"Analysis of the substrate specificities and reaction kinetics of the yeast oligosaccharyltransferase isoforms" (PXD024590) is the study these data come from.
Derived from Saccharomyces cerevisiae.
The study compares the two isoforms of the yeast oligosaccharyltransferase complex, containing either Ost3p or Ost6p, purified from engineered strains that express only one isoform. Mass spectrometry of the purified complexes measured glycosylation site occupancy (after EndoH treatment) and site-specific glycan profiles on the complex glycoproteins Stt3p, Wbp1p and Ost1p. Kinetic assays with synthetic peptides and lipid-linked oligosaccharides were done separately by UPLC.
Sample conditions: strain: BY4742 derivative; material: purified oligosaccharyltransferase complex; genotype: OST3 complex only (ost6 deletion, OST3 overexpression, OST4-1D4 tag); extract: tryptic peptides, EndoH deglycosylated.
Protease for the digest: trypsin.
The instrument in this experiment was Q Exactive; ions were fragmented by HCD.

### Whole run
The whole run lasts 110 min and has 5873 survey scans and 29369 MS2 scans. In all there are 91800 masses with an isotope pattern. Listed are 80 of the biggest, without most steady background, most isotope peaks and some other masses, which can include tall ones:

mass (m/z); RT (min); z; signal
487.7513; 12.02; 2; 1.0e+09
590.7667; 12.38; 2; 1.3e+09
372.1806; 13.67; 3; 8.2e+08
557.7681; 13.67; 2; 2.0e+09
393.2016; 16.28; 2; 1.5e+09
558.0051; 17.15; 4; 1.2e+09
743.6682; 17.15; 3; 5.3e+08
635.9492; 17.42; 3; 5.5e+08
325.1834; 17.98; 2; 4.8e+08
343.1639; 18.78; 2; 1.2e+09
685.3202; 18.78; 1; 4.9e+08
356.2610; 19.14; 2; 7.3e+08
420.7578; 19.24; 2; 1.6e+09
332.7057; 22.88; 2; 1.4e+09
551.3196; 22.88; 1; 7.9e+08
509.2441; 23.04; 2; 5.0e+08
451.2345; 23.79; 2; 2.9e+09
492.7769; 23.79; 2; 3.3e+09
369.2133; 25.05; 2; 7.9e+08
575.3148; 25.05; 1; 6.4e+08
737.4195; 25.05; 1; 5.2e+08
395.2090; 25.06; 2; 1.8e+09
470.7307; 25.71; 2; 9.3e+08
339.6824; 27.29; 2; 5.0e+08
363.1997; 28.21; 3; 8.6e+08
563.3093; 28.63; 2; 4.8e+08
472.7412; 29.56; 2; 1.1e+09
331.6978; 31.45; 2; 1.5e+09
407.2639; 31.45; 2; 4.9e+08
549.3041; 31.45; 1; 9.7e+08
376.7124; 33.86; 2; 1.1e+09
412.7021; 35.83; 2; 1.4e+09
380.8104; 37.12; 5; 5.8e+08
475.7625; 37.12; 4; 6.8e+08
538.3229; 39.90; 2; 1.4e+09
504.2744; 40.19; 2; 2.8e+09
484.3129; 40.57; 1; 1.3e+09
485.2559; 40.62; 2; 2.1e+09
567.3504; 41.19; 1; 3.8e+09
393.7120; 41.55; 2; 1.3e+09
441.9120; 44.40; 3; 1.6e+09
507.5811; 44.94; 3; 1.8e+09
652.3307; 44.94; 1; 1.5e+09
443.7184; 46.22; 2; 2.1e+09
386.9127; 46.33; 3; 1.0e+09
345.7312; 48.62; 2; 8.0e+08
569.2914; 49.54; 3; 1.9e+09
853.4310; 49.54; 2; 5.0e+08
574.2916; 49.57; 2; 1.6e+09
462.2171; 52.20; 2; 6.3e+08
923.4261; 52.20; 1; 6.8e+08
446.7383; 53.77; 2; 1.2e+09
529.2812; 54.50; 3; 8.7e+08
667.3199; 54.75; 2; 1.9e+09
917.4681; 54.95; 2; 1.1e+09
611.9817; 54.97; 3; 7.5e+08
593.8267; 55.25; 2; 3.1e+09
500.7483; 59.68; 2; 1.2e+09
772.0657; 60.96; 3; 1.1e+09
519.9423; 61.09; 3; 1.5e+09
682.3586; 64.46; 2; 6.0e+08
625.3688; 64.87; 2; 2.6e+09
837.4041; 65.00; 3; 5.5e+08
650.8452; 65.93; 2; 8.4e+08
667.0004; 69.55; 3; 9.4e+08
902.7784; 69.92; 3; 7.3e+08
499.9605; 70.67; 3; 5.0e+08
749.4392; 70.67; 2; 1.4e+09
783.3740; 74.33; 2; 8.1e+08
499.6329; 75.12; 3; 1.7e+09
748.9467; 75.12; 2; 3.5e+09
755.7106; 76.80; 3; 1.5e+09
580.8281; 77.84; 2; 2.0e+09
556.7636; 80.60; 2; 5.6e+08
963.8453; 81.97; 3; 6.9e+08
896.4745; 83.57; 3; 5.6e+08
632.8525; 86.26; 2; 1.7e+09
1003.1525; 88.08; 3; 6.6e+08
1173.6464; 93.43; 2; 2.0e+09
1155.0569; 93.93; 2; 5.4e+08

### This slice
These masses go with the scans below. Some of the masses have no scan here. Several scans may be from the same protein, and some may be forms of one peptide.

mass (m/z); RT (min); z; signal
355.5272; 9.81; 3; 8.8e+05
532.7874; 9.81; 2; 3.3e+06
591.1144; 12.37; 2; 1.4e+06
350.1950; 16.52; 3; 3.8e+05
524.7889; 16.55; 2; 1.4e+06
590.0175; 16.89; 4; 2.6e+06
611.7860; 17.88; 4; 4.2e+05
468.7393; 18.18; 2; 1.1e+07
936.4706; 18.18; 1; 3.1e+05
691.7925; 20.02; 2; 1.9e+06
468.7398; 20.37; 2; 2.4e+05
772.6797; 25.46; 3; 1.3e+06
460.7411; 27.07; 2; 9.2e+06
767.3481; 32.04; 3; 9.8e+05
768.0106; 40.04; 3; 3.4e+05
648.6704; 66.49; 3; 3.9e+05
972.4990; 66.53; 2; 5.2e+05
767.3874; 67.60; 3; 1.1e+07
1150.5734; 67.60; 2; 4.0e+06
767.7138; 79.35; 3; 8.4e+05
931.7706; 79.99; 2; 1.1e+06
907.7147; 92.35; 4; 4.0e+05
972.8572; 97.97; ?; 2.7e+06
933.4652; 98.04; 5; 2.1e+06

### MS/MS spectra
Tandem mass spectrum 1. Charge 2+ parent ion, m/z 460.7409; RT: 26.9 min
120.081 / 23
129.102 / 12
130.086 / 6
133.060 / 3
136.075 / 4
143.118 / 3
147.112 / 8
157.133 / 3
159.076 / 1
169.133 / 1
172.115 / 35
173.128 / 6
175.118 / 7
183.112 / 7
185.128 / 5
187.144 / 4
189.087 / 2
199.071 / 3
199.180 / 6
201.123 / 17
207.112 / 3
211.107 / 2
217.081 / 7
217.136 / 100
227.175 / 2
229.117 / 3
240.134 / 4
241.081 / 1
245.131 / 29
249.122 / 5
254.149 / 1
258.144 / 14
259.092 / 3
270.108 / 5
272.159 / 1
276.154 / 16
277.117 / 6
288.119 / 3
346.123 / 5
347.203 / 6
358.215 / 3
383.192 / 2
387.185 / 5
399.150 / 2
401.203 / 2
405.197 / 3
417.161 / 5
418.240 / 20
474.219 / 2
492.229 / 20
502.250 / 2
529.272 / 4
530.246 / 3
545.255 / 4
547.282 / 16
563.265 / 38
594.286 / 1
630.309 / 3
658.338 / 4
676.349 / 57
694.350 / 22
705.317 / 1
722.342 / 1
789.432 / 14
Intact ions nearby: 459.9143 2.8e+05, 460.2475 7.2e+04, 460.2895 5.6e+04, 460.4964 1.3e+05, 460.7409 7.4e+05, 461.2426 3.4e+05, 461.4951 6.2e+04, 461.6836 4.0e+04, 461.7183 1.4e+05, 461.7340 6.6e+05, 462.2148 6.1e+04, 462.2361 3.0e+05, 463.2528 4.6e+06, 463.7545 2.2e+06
Identified fragments:
- 129.102: y1-H2O
- 130.086: y1-NH3
- 147.112: y1
- 157.133: int IA-CO
- 159.076: int AS
- 185.128: int IA
- 189.087: int SE-CO
- 199.071: int SE-H2O
- 199.180: int LI-CO
- 217.081: int SE
- 217.136: a2
- 227.175: int LI
- 241.081: int EE-H2O
- 245.131: b2
- 254.149: int IAS-H2O
- 258.144: y2-H2O
- 259.092: int EE
- 270.108: int ASE-H2O
- 272.159: int IAS
- 276.154: y2
- 288.119: int ASE
- 346.123: int SEE
- 358.215: b3
- 387.185: y3-H2O
- 401.203: int IASE
- 405.197: y3
- 417.161: int ASEE
- 474.219: y4-H2O
- 492.229: y4
- 545.255: y5-H2O
- 563.265: y5
- 658.338: y6-H2O
- 676.349: y6
- 789.432: y7
Proposed peptides:
1) MLIASEEK, probability 0.99
From: Nucleoporin NUP116/NSP116 (NUP116, Q02630)

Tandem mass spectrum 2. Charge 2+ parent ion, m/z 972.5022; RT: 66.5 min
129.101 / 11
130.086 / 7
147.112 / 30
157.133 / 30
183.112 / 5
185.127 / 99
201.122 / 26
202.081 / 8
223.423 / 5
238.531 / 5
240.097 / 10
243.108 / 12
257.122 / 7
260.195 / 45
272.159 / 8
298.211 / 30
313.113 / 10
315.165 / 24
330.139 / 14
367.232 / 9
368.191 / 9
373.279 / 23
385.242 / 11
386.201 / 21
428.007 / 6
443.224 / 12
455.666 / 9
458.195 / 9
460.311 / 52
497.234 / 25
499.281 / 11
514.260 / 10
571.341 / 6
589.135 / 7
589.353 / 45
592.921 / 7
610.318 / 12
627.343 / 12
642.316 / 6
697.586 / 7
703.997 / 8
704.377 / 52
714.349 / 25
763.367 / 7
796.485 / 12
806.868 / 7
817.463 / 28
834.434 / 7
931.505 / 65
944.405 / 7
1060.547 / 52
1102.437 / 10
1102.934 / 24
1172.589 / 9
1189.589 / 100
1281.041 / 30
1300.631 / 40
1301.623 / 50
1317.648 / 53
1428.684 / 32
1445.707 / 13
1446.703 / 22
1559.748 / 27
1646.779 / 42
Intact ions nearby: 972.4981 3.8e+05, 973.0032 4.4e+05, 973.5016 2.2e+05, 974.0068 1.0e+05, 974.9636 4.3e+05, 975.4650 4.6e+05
Identified fragments:
- 129.101: y1-H2O
- 130.086: y1-NH3
- 147.112: y1
- 157.133: a2
- 183.112: int IS-H2O
- 185.127: b2
- 201.122: int IS
- 202.081: int SN
- 243.108: int NQ
- 257.122: int QQ
- 260.195: y2
- 272.159: int AIS
- 298.211: b3
- 315.165: int ISN
- 330.139: int SNQ
- 367.232: b4-H2O
- 373.279: y3
- 385.242: b4
- 386.201: int AISN
- 443.224: int ISNQ
- 458.195: int SNQQ
- 460.311: y4
- 499.281: b5
- 571.341: y5-H2O
- 589.353: y5
- 610.318: b6-NH3
- 627.343: b6
- 704.377: y6
- 714.349: y12-H2O²⁺
- 817.463: y7
- 931.505: y8
- 1060.547: y9
- 1189.589: y10
- 1300.631: y11-NH3
- 1317.648: y11
- 1428.684: y12-NH3
- 1445.707: y12
- 1446.703: y12 M+1
- 1559.748: y13
- 1646.779: y14
Proposed peptides:
1) IAISNQQEENLDESILK, probability 0.99
From: Nucleoporin NUP116/NSP116 (NUP116, Q02630)

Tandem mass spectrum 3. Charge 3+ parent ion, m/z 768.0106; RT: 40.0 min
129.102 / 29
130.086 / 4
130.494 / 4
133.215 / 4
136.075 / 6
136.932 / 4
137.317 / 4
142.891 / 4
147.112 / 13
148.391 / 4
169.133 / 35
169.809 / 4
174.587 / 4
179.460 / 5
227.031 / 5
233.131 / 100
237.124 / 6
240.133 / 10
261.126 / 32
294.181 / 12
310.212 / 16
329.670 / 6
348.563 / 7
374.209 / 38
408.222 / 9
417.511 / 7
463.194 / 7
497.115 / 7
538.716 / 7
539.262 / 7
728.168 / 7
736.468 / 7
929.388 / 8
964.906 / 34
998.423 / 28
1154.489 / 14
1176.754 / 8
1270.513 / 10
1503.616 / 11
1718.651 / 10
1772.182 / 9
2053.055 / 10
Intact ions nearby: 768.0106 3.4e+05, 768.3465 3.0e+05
Identified fragments:
- 129.102: y1-H2O
- 130.086: y1-NH3
- 147.112: y1
- 233.131: a2
- 261.126: b2
- 294.181: y2
- 310.212: b3-CH4SO
- 374.209: b3
- 408.222: y3
- 539.262: y4
- 1154.489: y10
Proposed peptides:
1) M(ox)LIASEEKNN(deam)GSQNNDMNFK picked at isotope +1, probability 0.75
2) M(ox)LIASEEKN(deam)NGSQNNDMNFK picked at isotope +1, probability 0.10
From: Nucleoporin NUP116/NSP116 (NUP116, Q02630)

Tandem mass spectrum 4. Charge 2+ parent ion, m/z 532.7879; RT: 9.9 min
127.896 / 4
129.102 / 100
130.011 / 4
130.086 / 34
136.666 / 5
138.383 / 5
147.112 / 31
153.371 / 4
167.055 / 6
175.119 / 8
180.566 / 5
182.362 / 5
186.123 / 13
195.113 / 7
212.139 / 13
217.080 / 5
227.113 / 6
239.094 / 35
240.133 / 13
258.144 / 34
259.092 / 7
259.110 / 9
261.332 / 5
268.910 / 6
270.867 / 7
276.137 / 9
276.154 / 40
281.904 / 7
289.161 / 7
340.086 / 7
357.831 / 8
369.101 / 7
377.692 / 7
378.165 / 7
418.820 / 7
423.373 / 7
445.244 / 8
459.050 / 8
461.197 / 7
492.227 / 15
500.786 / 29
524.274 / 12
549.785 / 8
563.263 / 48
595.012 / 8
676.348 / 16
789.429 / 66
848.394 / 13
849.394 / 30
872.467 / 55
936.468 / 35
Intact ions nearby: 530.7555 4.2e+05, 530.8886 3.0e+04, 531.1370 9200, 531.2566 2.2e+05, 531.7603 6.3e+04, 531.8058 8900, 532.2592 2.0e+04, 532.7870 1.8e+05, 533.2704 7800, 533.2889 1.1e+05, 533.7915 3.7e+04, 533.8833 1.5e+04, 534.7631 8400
Compared with scan 1, this peptide measures about 144.09 Da heavier. The peaks in common include that scan's y1, y2, y4, y5 and y6.
Identified fragments:
- 129.102: y1-H2O
- 130.086: y1-NH3
- 147.112: y1
- 212.139: b2-CH4SO
- 217.080: int SE
- 258.144: y2-H2O
- 259.092: int EE
- 259.110: b2-NH3
- 276.137: b2
- 276.154: y2
- 445.244: int M(ox)LIA
- 492.227: y4
- 500.786: precursor-CH4SO²⁺
- 524.274: precursor-NH3²⁺
- 563.263: y5
- 676.348: y6
- 872.467: y8-CH4SO
- 936.468: y8
Proposed peptides:
1) KM(ox)LIASEEK, probability 0.99
From: Nucleoporin NUP116/NSP116 (NUP116, Q02630)

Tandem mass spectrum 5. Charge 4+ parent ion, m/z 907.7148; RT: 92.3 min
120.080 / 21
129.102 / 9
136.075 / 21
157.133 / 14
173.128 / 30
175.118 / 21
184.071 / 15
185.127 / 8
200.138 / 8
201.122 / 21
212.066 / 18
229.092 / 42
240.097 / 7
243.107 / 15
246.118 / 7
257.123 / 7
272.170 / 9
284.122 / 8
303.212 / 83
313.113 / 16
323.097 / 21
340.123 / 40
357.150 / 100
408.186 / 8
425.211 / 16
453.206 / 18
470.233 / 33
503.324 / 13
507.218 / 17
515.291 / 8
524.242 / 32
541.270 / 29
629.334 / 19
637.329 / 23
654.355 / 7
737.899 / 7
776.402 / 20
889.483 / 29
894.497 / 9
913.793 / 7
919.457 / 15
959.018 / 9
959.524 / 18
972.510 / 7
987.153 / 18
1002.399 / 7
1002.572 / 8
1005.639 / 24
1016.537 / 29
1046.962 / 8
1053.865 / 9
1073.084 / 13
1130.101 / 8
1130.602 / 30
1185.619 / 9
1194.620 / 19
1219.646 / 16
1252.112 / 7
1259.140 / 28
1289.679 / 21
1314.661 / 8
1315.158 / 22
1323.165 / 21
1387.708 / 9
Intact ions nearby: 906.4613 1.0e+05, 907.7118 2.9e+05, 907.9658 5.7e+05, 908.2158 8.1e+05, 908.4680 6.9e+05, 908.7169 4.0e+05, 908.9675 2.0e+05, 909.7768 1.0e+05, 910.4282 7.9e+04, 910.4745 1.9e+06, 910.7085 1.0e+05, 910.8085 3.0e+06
Identified fragments:
- 120.080: F immonium
- 157.133: int IA-CO
- 173.128: int IS-CO
- 175.118: y1
- 185.127: int IA
- 201.122: int IS
- 212.066: b2-NH3
- 229.092: b2
- 243.107: int NQ
- 257.123: int QQ
- 303.212: y2
- 340.123: b3-NH3
- 357.150: b3
- 453.206: b4-NH3
- 470.233: b4
- 515.291: y4
- 524.242: b5-NH3
- 541.270: b5
- 629.334: y5
- 637.329: b6-NH3
- 654.355: b6
- 737.899: y12²⁺
- 776.402: y6
- 889.483: y7
- 894.497: y15²⁺
- 959.018: y16²⁺
- 959.524: y16²⁺ M+1
- 1002.572: y8
- 1016.537: y17²⁺
- 1073.084: y18²⁺
- 1130.101: y19²⁺
- 1185.619: y20-H2O²⁺
- 1194.620: y20²⁺
- 1259.140: y21²⁺
- 1289.679: y11
- 1314.661: y22-NH3²⁺
- 1315.158: y22-NH3²⁺ M+1
- 1323.165: y22²⁺
Proposed peptides:
1) NNQIAISNQQEENLDESILK(cam)ASELLFNPDKR, probability 0.90
From: Nucleoporin NUP116/NSP116 (NUP116, Q02630)

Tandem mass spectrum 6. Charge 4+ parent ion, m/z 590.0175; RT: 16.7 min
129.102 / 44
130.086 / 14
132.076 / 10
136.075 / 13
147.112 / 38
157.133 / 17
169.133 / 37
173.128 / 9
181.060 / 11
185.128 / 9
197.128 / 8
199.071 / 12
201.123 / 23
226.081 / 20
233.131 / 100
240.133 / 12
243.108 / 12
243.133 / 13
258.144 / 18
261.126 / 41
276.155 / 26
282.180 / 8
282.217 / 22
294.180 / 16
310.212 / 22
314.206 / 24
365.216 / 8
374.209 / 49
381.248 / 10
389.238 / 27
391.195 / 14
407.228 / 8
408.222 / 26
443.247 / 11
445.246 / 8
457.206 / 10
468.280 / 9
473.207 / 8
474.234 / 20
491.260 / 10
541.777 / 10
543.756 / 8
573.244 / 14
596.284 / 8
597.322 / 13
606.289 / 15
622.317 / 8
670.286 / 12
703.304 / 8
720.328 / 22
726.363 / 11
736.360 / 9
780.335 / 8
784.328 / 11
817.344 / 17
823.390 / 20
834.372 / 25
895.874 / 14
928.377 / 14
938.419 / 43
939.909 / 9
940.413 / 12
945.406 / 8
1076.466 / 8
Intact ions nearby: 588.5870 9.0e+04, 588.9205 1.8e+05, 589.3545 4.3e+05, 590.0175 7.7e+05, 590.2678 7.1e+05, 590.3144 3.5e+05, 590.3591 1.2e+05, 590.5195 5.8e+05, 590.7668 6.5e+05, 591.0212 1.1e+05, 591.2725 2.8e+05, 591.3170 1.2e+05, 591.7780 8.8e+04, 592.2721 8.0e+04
Identified fragments:
- 129.102: y1-H2O
- 130.086: y1-NH3
- 147.112: y1
- 197.128: b2-CH4SO
- 233.131: a2
- 261.126: b2
- 294.180: y2
- 310.212: b3-CH4SO
- 374.209: b3
- 381.248: b4-CH4SO
- 391.195: y3-NH3
- 408.222: y3
- 445.246: b4
- 468.280: b5-CH4SO
- 596.284: y4
- 597.322: b6-CH4SO
- 726.363: b7-CH4SO
Proposed peptides:
1) M(ox)LIASEEKNNGSQNNDM(cam)NFK, probability 0.20
2) M(ox)LIASEEK(cam)NNGSQNNDMNFK, probability 0.10
From: Nucleoporin NUP116/NSP116 (NUP116, Q02630), if the peptide is right

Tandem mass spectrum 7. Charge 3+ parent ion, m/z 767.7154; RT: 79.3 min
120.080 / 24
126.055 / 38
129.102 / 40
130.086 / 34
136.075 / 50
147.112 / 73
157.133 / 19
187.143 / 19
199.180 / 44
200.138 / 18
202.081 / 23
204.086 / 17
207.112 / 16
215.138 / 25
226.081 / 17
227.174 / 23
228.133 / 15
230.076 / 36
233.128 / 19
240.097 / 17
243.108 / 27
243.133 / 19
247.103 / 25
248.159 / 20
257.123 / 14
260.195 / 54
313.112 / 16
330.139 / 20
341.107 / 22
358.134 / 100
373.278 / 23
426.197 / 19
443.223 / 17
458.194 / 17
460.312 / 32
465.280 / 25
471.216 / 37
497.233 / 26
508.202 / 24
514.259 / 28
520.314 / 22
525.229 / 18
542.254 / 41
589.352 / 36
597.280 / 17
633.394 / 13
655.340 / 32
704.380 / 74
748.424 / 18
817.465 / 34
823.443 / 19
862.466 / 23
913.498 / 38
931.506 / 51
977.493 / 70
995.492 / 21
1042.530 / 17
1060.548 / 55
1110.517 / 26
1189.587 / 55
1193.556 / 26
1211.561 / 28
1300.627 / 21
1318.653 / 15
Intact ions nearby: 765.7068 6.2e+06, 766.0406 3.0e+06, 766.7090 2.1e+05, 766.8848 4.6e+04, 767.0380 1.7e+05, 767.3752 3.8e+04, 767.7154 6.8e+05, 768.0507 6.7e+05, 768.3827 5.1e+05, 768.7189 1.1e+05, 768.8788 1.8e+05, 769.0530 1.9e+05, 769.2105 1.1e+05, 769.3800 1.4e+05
Compared with scan 2, the neutral mass is about 357.13 Da heavier. Recurring here: that scan's y3, y4, y5, y6, y7, y8, y9 and y10. Moved by the same mass: scan 2's b2 to 542.254 (b5 here), b3 to 655.340 (b6 here).
Identified fragments:
- 129.102: y1-H2O
- 130.086: y1-NH3
- 147.112: y1
- 187.143: y3²⁺
- 199.180: int IL-CO
- 200.138: int NL-CO
- 202.081: a2
- 227.174: int IL
- 228.133: int NL
- 230.076: b2
- 243.108: int NQ
- 257.123: int QQ
- 260.195: y2
- 330.139: a3
- 341.107: b3-NH3
- 358.134: b3
- 373.278: y3
- 443.223: a4
- 458.194: int SNQQ
- 460.312: y4
- 471.216: b4
- 514.259: a5
- 525.229: b5-NH3
- 542.254: b5
- 589.352: y5
- 655.340: b6
- 704.380: y6
- 817.465: y7
- 913.498: y8-H2O
- 931.506: y8
- 1042.530: y9-H2O
- 1060.548: y9
- 1189.587: y10
- 1300.627: y11-NH3
Proposed peptides:
1) NN(deam)QIAISNQQEENLDESILK, probability 0.60
2) N(deam)NQIAISNQQEENLDESILK, probability 0.40
From: Nucleoporin NUP116/NSP116 (NUP116, Q02630)

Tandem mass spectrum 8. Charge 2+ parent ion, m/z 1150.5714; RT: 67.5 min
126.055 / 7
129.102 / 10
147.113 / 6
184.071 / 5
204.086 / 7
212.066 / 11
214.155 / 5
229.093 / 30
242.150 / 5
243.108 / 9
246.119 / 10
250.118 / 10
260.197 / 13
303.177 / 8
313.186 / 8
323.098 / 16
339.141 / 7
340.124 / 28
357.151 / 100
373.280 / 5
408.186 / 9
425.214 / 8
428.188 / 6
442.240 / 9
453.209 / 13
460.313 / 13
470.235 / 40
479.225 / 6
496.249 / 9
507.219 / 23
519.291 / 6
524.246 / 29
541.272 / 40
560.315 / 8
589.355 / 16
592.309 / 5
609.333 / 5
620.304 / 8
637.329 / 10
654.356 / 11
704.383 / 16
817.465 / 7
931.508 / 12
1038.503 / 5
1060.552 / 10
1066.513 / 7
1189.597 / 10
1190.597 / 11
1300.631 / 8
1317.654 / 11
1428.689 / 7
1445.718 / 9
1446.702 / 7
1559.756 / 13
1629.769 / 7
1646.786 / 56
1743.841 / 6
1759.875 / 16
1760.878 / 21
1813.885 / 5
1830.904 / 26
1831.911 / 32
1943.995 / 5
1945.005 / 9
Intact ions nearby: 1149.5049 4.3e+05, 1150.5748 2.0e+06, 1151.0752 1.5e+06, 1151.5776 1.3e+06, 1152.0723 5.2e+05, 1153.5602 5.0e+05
Relative to scan 2, this peptide measures about 356.14 Da heavier. Shared peaks include that scan's y7, y8, y9, y10, y11, y12, y13 and y14. Moved by the same mass: scan 2's b2 to 541.272 (b5 here), b3 to 654.356 (b6 here).
Identified fragments:
- 129.102: y1-H2O
- 147.113: y1
- 212.066: b2-NH3
- 214.155: int QI-CO
- 229.093: b2
- 242.150: int QI
- 243.108: int NQ
- 260.197: y2
- 313.186: int QIA
- 339.141: b3-H2O
- 340.124: b3-NH3
- 357.151: b3
- 373.280: y3
- 442.240: a4
- 453.209: b4-NH3
- 460.313: y4
- 470.235: b4
- 524.246: b5-NH3
- 541.272: b5
- 589.355: y5
- 637.329: b6-NH3
- 654.356: b6
- 704.383: y6
- 817.465: y7
- 931.508: y8
- 1060.552: y9
- 1189.597: y10
- 1190.597: y10 M+1
- 1300.631: y11-NH3
- 1317.654: y11
- 1428.689: y12-NH3
- 1445.718: y12
- 1559.756: y13
- 1629.769: y14-NH3
- 1646.786: y14
- 1759.875: y15
- 1760.878: y15 M+1
- 1813.885: y16-NH3
- 1830.904: y16
- 1831.911: y16 M+1
- 1943.995: y17
- 1945.005: y17 M+1
Proposed peptides:
1) NNQIAISNQQEENLDESILK, probability 0.99
From: Nucleoporin NUP116/NSP116 (NUP116, Q02630)

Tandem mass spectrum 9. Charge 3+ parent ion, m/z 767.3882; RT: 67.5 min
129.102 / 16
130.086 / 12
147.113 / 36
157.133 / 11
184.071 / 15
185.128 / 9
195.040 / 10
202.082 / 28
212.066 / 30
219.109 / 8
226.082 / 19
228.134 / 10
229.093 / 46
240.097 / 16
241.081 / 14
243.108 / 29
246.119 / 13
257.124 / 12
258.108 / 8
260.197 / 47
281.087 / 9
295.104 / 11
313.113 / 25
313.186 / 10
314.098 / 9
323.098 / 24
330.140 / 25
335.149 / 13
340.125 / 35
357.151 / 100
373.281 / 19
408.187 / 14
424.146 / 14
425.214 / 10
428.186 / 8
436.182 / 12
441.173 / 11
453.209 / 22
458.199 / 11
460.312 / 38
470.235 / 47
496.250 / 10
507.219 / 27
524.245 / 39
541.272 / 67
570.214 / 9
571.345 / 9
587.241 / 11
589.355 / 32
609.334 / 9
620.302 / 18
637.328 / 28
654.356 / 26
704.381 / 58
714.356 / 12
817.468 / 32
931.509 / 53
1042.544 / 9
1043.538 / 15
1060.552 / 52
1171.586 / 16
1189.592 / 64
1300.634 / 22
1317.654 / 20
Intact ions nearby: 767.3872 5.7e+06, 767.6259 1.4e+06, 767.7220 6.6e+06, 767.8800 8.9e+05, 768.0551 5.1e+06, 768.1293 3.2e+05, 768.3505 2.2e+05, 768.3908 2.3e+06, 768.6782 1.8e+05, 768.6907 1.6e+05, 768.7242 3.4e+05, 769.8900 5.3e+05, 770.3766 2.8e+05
The same neutral mass as scan 8, in a different charge state and at about the same time. Recurring here: that scan's y4, y5, y6, y7, y8, y9, y10 and y11.
Identified fragments:
- 129.102: y1-H2O
- 130.086: y1-NH3
- 147.113: y1
- 157.133: int IA-CO
- 184.071: int SN-H2O
- 185.128: int IA
- 202.082: int SN
- 212.066: b2-NH3
- 228.134: int NL
- 229.093: b2
- 240.097: int QE-H2O
- 243.108: int NQ
- 257.124: int QQ
- 258.108: int QE
- 260.197: y2
- 313.186: int QIA
- 330.140: int SNQ
- 340.125: b3-NH3
- 357.151: b3
- 373.281: y3
- 453.209: b4-NH3
- 458.199: int SNQQ
- 460.312: y4
- 470.235: b4
- 524.245: b5-NH3
- 541.272: b5
- 571.345: y5-H2O
- 589.355: y5
- 637.328: b6-NH3
- 654.356: b6
- 704.381: y6
- 714.356: y12-H2O²⁺
- 817.468: y7
- 931.509: y8
- 1042.544: y9-H2O
- 1060.552: y9
- 1171.586: y10-H2O
- 1189.592: y10
- 1300.634: y11-NH3
- 1317.654: y11
Proposed peptides:
1) NNQIAISNQQEENLDESILK, probability 0.90
From: Nucleoporin NUP116/NSP116 (NUP116, Q02630)

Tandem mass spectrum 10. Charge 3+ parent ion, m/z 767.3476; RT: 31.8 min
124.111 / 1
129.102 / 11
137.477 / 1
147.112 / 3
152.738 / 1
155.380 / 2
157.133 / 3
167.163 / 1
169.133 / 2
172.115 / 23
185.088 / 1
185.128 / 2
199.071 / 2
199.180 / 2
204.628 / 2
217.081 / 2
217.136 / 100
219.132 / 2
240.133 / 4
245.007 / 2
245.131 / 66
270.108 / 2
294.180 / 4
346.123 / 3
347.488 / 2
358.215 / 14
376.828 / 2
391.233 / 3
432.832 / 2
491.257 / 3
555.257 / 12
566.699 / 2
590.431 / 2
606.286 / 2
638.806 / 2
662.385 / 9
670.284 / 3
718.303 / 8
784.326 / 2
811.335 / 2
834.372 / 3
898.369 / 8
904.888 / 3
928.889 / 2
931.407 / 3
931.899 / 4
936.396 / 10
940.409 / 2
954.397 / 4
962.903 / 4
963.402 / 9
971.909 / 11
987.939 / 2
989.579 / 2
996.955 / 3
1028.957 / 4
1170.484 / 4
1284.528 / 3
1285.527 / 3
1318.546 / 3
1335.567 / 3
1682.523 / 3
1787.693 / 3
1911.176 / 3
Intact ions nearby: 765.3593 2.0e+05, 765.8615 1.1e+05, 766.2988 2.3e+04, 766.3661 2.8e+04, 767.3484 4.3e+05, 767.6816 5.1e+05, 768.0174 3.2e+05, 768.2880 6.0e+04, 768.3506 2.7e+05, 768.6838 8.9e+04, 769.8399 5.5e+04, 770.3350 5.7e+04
Against scan 1, the neutral mass is about 1379.55 Da heavier. The peaks in common include that scan's b2, b3 and y1.
Identified fragments:
- 129.102: y1-H2O
- 147.112: y1
- 157.133: int IA-CO
- 185.128: int IA
- 199.071: int SE-H2O
- 217.081: int SE
- 217.136: a2
- 245.131: b2
- 294.180: y2
- 346.123: int SEE
- 358.215: b3
- 491.257: y4-CH4SO
- 555.257: y4
- 606.286: y5-CH4SO
- 670.284: y5
- 784.326: y6
- 834.372: y7-CH4SO
- 898.369: y7
- 936.396: y16²⁺
- 962.903: y17-H2O²⁺
- 963.402: y17-NH3²⁺
- 971.909: y17²⁺
- 1170.484: y10
- 1284.528: y11
- 1285.527: y11 M+1
Proposed peptides:
1) MLIASEEKNNGSQNNDM(ox)NFK, probability 0.99
From: Nucleoporin NUP116/NSP116 (NUP116, Q02630)

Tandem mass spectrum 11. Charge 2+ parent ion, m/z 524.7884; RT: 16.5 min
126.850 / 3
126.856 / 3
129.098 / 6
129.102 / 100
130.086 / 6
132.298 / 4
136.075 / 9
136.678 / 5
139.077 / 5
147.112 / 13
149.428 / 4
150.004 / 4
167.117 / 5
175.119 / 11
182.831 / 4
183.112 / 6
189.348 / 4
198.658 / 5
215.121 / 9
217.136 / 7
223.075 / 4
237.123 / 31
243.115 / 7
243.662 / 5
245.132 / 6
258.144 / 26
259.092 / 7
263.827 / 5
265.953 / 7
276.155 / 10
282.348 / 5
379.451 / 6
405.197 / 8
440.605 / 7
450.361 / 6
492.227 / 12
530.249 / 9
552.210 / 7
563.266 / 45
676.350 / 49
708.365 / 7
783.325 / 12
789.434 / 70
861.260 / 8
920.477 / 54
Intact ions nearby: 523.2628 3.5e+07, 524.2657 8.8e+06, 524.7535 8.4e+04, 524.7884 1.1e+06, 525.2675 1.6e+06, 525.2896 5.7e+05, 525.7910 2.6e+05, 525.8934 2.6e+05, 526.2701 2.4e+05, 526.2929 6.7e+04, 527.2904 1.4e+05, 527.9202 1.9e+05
Against scan 4, the neutral mass is about 16.00 Da lighter. Shared peaks include that scan's y1, y2, y4, y5 and y6. Shifted by that mass: that scan's y8 to 920.477.
Identified fragments:
- 129.102: y1-H2O
- 130.086: y1-NH3
- 147.112: y1
- 217.136: int ML-CO
- 243.115: b2-NH3
- 243.662: b4²⁺
- 245.132: int ML
- 258.144: y2-H2O
- 259.092: int EE
- 276.155: y2
- 405.197: y3
- 492.227: y4
- 563.266: y5
- 676.350: y6
- 789.434: y7
- 920.477: y8
Proposed peptides:
1) KMLIASEEK, probability 0.99
From: Nucleoporin NUP116/NSP116 (NUP116, Q02630)

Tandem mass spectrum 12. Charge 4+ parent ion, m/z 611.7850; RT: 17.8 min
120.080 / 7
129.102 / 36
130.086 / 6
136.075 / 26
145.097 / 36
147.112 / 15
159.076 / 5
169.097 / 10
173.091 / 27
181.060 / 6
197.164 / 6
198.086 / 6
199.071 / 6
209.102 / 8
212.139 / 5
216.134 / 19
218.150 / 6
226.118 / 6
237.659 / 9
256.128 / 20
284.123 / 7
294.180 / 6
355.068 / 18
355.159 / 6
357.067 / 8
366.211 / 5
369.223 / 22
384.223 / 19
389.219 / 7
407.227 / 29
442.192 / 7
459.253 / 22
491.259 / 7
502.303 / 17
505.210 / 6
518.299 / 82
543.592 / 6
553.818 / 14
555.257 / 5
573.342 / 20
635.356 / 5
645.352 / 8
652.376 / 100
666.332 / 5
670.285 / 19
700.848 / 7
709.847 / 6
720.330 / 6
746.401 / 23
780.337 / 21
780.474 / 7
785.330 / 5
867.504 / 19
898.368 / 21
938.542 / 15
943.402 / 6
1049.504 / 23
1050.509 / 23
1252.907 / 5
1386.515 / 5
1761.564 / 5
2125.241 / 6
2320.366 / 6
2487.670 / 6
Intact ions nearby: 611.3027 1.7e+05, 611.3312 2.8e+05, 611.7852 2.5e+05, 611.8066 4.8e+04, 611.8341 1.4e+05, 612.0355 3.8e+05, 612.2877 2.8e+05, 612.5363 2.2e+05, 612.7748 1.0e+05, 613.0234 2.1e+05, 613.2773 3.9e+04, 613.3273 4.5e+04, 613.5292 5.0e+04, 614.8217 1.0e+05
Compared with scan 10, this peptide measures about 144.09 Da heavier. Recurring here: scan 10's y1, y2, y4, y5 and y7. Moved by the same mass: scan 10's b2 to 389.219 (b3 here), b3 to 502.303 (b4 here).
Identified fragments:
- 120.080: F immonium
- 129.102: y1-H2O
- 130.086: y1-NH3
- 147.112: y1
- 212.139: b2-CH4SO
- 294.180: y2
- 389.219: b3
- 491.259: y4-CH4SO
- 502.303: b4
- 555.257: y4
- 573.342: b5
- 666.332: b12²⁺
- 670.285: y5
- 700.848: b13-H2O²⁺
- 709.847: b13²⁺
- 720.330: y6-CH4SO
- 898.368: y7
Proposed peptides:
1) KM(ox)LIASEEKNNGSQNNDM(ox)NFK, probability 0.99
From: Nucleoporin NUP116/NSP116 (NUP116, Q02630)
Likely co-fragmented peptide: DAPASKPSVPPR (2+), giving b3 284.123, b4 355.159, y3 369.223, b5 442.192, y6 652.376, y7 780.474, y8 867.504, y9 938.542

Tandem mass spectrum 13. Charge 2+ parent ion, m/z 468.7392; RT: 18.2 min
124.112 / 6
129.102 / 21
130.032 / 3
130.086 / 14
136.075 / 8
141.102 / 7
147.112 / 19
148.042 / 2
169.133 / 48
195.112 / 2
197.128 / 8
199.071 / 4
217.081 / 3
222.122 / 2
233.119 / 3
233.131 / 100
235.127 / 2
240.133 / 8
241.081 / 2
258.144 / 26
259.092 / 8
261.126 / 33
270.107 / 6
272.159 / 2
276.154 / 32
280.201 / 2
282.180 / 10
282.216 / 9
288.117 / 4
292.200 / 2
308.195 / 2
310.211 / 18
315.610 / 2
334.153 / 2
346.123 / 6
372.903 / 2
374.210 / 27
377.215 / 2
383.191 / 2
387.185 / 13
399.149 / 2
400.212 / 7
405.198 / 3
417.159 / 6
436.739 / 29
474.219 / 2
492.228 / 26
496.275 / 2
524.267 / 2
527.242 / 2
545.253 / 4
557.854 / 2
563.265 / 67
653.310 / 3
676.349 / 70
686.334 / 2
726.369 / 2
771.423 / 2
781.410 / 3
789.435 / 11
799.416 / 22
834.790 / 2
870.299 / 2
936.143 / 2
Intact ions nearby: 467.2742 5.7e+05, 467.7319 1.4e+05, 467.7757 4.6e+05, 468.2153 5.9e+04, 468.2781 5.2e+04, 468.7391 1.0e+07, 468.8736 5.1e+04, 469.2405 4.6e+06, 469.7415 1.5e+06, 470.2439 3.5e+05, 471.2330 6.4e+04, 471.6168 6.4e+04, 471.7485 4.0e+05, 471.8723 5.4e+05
Against scan 1, this peptide measures about 16.00 Da heavier. The peaks in common include that scan's y1, y2, y3, y4, y5, y6 and y7. Shifted by that mass: scan 1's b2 to 261.126, b3 to 374.210.
Identified fragments:
- 129.102: y1-H2O
- 130.086: y1-NH3
- 147.112: y1
- 197.128: b2-CH4SO
- 199.071: int SE-H2O
- 217.081: int SE
- 233.131: a2
- 241.081: int EE-H2O
- 258.144: y2-H2O
- 259.092: int EE
- 261.126: b2
- 270.107: int ASE-H2O
- 272.159: int IAS
- 276.154: y2
- 288.117: int ASE
- 310.211: b3-CH4SO
- 346.123: int SEE
- 374.210: b3
- 387.185: y3-H2O
- 405.198: y3
- 417.159: int ASEE
- 436.739: precursor-CH4SO²⁺
- 474.219: y4-H2O
- 492.228: y4
- 545.253: y5-H2O
- 563.265: y5
- 676.349: y6
- 726.369: b7-CH4SO
- 771.423: y7-H2O
- 789.435: y7
Proposed peptides:
1) M(ox)LIASEEK, probability 0.99
From: Nucleoporin NUP116/NSP116 (NUP116, Q02630)

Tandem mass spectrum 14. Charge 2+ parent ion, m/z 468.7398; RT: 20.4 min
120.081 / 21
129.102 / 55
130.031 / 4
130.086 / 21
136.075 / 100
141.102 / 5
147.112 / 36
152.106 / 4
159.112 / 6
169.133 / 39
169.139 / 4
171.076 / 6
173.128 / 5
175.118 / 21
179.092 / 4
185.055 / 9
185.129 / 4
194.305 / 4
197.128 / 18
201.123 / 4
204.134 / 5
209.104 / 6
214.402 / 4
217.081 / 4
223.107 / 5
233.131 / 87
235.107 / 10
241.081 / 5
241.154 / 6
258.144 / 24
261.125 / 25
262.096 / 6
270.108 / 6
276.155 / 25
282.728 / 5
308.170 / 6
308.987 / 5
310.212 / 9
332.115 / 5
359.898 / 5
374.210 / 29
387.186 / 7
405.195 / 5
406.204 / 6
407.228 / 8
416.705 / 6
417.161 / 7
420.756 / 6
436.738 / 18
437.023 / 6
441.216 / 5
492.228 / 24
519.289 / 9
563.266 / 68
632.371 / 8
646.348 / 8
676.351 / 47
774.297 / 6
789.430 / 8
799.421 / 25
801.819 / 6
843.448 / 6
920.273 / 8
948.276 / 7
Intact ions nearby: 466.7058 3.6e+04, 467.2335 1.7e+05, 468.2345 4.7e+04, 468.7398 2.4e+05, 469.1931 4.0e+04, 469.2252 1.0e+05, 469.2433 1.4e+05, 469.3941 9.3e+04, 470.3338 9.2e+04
Same precursor as scan 13, but 2 min later. Shared peaks include scan 13's b3, y1, y2, y3, y4, y5, y6 and y7.
Identified fragments:
- 129.102: y1-H2O
- 130.086: y1-NH3
- 147.112: y1
- 185.129: int IA
- 197.128: b2-CH4SO
- 217.081: int SE
- 233.131: a2
- 258.144: y2-H2O
- 261.125: b2
- 276.155: y2
- 310.212: b3-CH4SO
- 374.210: b3
- 387.186: y3-H2O
- 405.195: y3
- 417.161: int ASEE
- 436.738: precursor-CH4SO²⁺
- 492.228: y4
- 563.266: y5
- 676.351: y6
- 789.430: y7
Proposed peptides:
1) M(ox)LIASEEK, probability 0.99
From: Nucleoporin NUP116/NSP116 (NUP116, Q02630)

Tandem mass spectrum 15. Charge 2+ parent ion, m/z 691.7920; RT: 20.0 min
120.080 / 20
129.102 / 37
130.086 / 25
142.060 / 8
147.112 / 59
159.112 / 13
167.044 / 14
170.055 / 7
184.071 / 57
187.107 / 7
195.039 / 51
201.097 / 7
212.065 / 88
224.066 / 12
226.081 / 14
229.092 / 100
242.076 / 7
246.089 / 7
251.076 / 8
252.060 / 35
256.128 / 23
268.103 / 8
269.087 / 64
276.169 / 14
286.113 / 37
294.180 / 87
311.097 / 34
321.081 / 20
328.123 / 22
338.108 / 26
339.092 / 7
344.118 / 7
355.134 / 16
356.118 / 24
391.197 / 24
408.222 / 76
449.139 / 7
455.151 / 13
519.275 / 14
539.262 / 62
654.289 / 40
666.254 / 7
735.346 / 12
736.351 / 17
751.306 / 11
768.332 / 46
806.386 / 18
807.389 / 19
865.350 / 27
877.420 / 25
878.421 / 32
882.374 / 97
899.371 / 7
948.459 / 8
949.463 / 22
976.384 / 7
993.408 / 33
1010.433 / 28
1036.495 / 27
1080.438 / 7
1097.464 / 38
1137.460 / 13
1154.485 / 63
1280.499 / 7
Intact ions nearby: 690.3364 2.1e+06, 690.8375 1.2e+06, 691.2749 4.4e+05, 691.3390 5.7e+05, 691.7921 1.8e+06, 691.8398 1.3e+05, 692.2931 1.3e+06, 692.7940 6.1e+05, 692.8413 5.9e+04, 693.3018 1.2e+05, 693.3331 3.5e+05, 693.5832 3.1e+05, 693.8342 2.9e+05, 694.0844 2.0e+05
Identified fragments:
- 120.080: F immonium
- 129.102: y1-H2O
- 130.086: y1-NH3
- 147.112: y1
- 201.097: a2
- 212.065: b2-NH3
- 229.092: b2
- 246.089: int MN
- 268.103: b3-H2O
- 269.087: b3-NH3
- 276.169: y2-H2O
- 286.113: b3
- 294.180: y2
- 344.118: int NND
- 355.134: b4-H2O
- 356.118: b4-NH3
- 391.197: y3-NH3
- 408.222: y3
- 539.262: y4
- 654.289: y5
- 751.306: y6-NH3
- 768.332: y6
- 865.350: y7-NH3
- 882.374: y7
- 993.408: y8-NH3
- 1010.433: y8
- 1080.438: y9-NH3
- 1097.464: y9
- 1137.460: y10-NH3
- 1154.485: y10
Proposed peptides:
1) NNGSQNNDMNFK, probability 0.99
From: Nucleoporin NUP116/NSP116 (NUP116, Q02630)

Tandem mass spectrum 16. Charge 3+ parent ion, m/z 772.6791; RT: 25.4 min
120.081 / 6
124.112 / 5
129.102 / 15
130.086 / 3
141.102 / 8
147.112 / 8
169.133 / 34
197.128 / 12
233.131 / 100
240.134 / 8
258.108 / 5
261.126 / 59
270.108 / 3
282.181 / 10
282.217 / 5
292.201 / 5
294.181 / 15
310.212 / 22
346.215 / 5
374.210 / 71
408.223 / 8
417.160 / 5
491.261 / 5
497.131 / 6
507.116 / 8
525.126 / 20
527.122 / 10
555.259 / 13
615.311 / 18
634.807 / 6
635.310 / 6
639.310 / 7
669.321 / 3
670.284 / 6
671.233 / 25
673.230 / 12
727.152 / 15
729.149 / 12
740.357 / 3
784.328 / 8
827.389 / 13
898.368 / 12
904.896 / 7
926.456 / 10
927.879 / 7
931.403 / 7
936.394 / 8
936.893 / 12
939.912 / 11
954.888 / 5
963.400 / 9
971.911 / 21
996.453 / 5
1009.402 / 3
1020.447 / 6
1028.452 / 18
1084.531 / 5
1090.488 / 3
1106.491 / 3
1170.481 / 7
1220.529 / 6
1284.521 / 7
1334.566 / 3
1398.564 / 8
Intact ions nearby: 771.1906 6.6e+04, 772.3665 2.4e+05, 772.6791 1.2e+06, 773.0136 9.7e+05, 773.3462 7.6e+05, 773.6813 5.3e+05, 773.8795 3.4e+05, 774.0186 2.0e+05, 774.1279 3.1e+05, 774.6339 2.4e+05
Relative to scan 10, this peptide measures about 15.99 Da heavier. The peaks in common include scan 10's y4, y5, y6, y7, y10, y11, y16²⁺ and y17²⁺. Moved by the same mass: scan 10's b2 to 261.126, b3 to 374.210.
Identified fragments:
- 120.081: F immonium
- 129.102: y1-H2O
- 130.086: y1-NH3
- 147.112: y1
- 197.128: b2-CH4SO
- 233.131: a2
- 261.126: b2
- 294.181: y2
- 310.212: b3-CH4SO
- 346.215: a3
- 374.210: b3
- 408.223: y3
- 417.160: int ASEE
- 491.261: y4-CH4SO
- 555.259: y4
- 670.284: y5
- 784.328: y6
- 898.368: y7
- 927.879: y16-NH3²⁺
- 936.394: y16²⁺
- 936.893: y16²⁺ M+1
- 939.912: y17-CH4SO²⁺
- 963.400: y17-NH3²⁺
- 971.911: y17²⁺
- 996.453: y18-CH4SO²⁺
- 1009.402: y8-NH3
- 1028.452: y18²⁺
- 1170.481: y10
- 1220.529: y11-CH4SO
- 1284.521: y11
- 1334.566: y12-CH4SO
- 1398.564: y12
Proposed peptides:
1) M(ox)LIASEEKNNGSQNNDM(ox)NFK, probability 0.99
From: Nucleoporin NUP116/NSP116 (NUP116, Q02630)

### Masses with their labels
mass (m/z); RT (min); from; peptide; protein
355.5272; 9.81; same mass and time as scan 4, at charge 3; KM(ox)LIASEEK; NUP116
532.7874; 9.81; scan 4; KM(ox)LIASEEK; NUP116
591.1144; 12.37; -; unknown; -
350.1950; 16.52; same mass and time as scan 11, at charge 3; KMLIASEEK; NUP116
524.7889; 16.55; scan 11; KMLIASEEK; NUP116
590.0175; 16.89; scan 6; M(ox)LIASEEKNNGSQNNDM(cam)NFK (only a guess); NUP116, if the peptide is right
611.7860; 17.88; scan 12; KM(ox)LIASEEKNNGSQNNDM(ox)NFK; NUP116
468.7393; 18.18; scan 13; M(ox)LIASEEK; NUP116
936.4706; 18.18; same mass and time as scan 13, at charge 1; M(ox)LIASEEK; NUP116
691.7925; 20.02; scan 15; NNGSQNNDMNFK; NUP116
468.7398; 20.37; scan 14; M(ox)LIASEEK; NUP116
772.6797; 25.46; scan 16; M(ox)LIASEEKNNGSQNNDM(ox)NFK; NUP116
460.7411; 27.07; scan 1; MLIASEEK; NUP116
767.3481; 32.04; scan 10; MLIASEEKNNGSQNNDM(ox)NFK; NUP116
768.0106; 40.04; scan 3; M(ox)LIASEEKNN(deam)GSQNNDMNFK picked at isotope +1 (uncertain); NUP116
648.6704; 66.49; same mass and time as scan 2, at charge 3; IAISNQQEENLDESILK; NUP116
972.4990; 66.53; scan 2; IAISNQQEENLDESILK; NUP116
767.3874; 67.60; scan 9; NNQIAISNQQEENLDESILK; NUP116
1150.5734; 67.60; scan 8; NNQIAISNQQEENLDESILK; NUP116
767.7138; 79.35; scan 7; NN(deam)QIAISNQQEENLDESILK (site uncertain); NUP116
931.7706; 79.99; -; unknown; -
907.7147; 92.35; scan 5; NNQIAISNQQEENLDESILK(cam)ASELLFNPDKR; NUP116
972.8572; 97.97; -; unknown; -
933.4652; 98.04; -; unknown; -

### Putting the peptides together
- Scans 1, 2, 3, 4, 5, 7, 8, 9, 10, 11, 12, 13, 14, 15 and 16: 8 peptides of Nucleoporin NUP116/NSP116 (NUP116, Q02630). These scans cover residues 823-853 and 863-883 of its 1113 residues. Scan 6 may belong here too.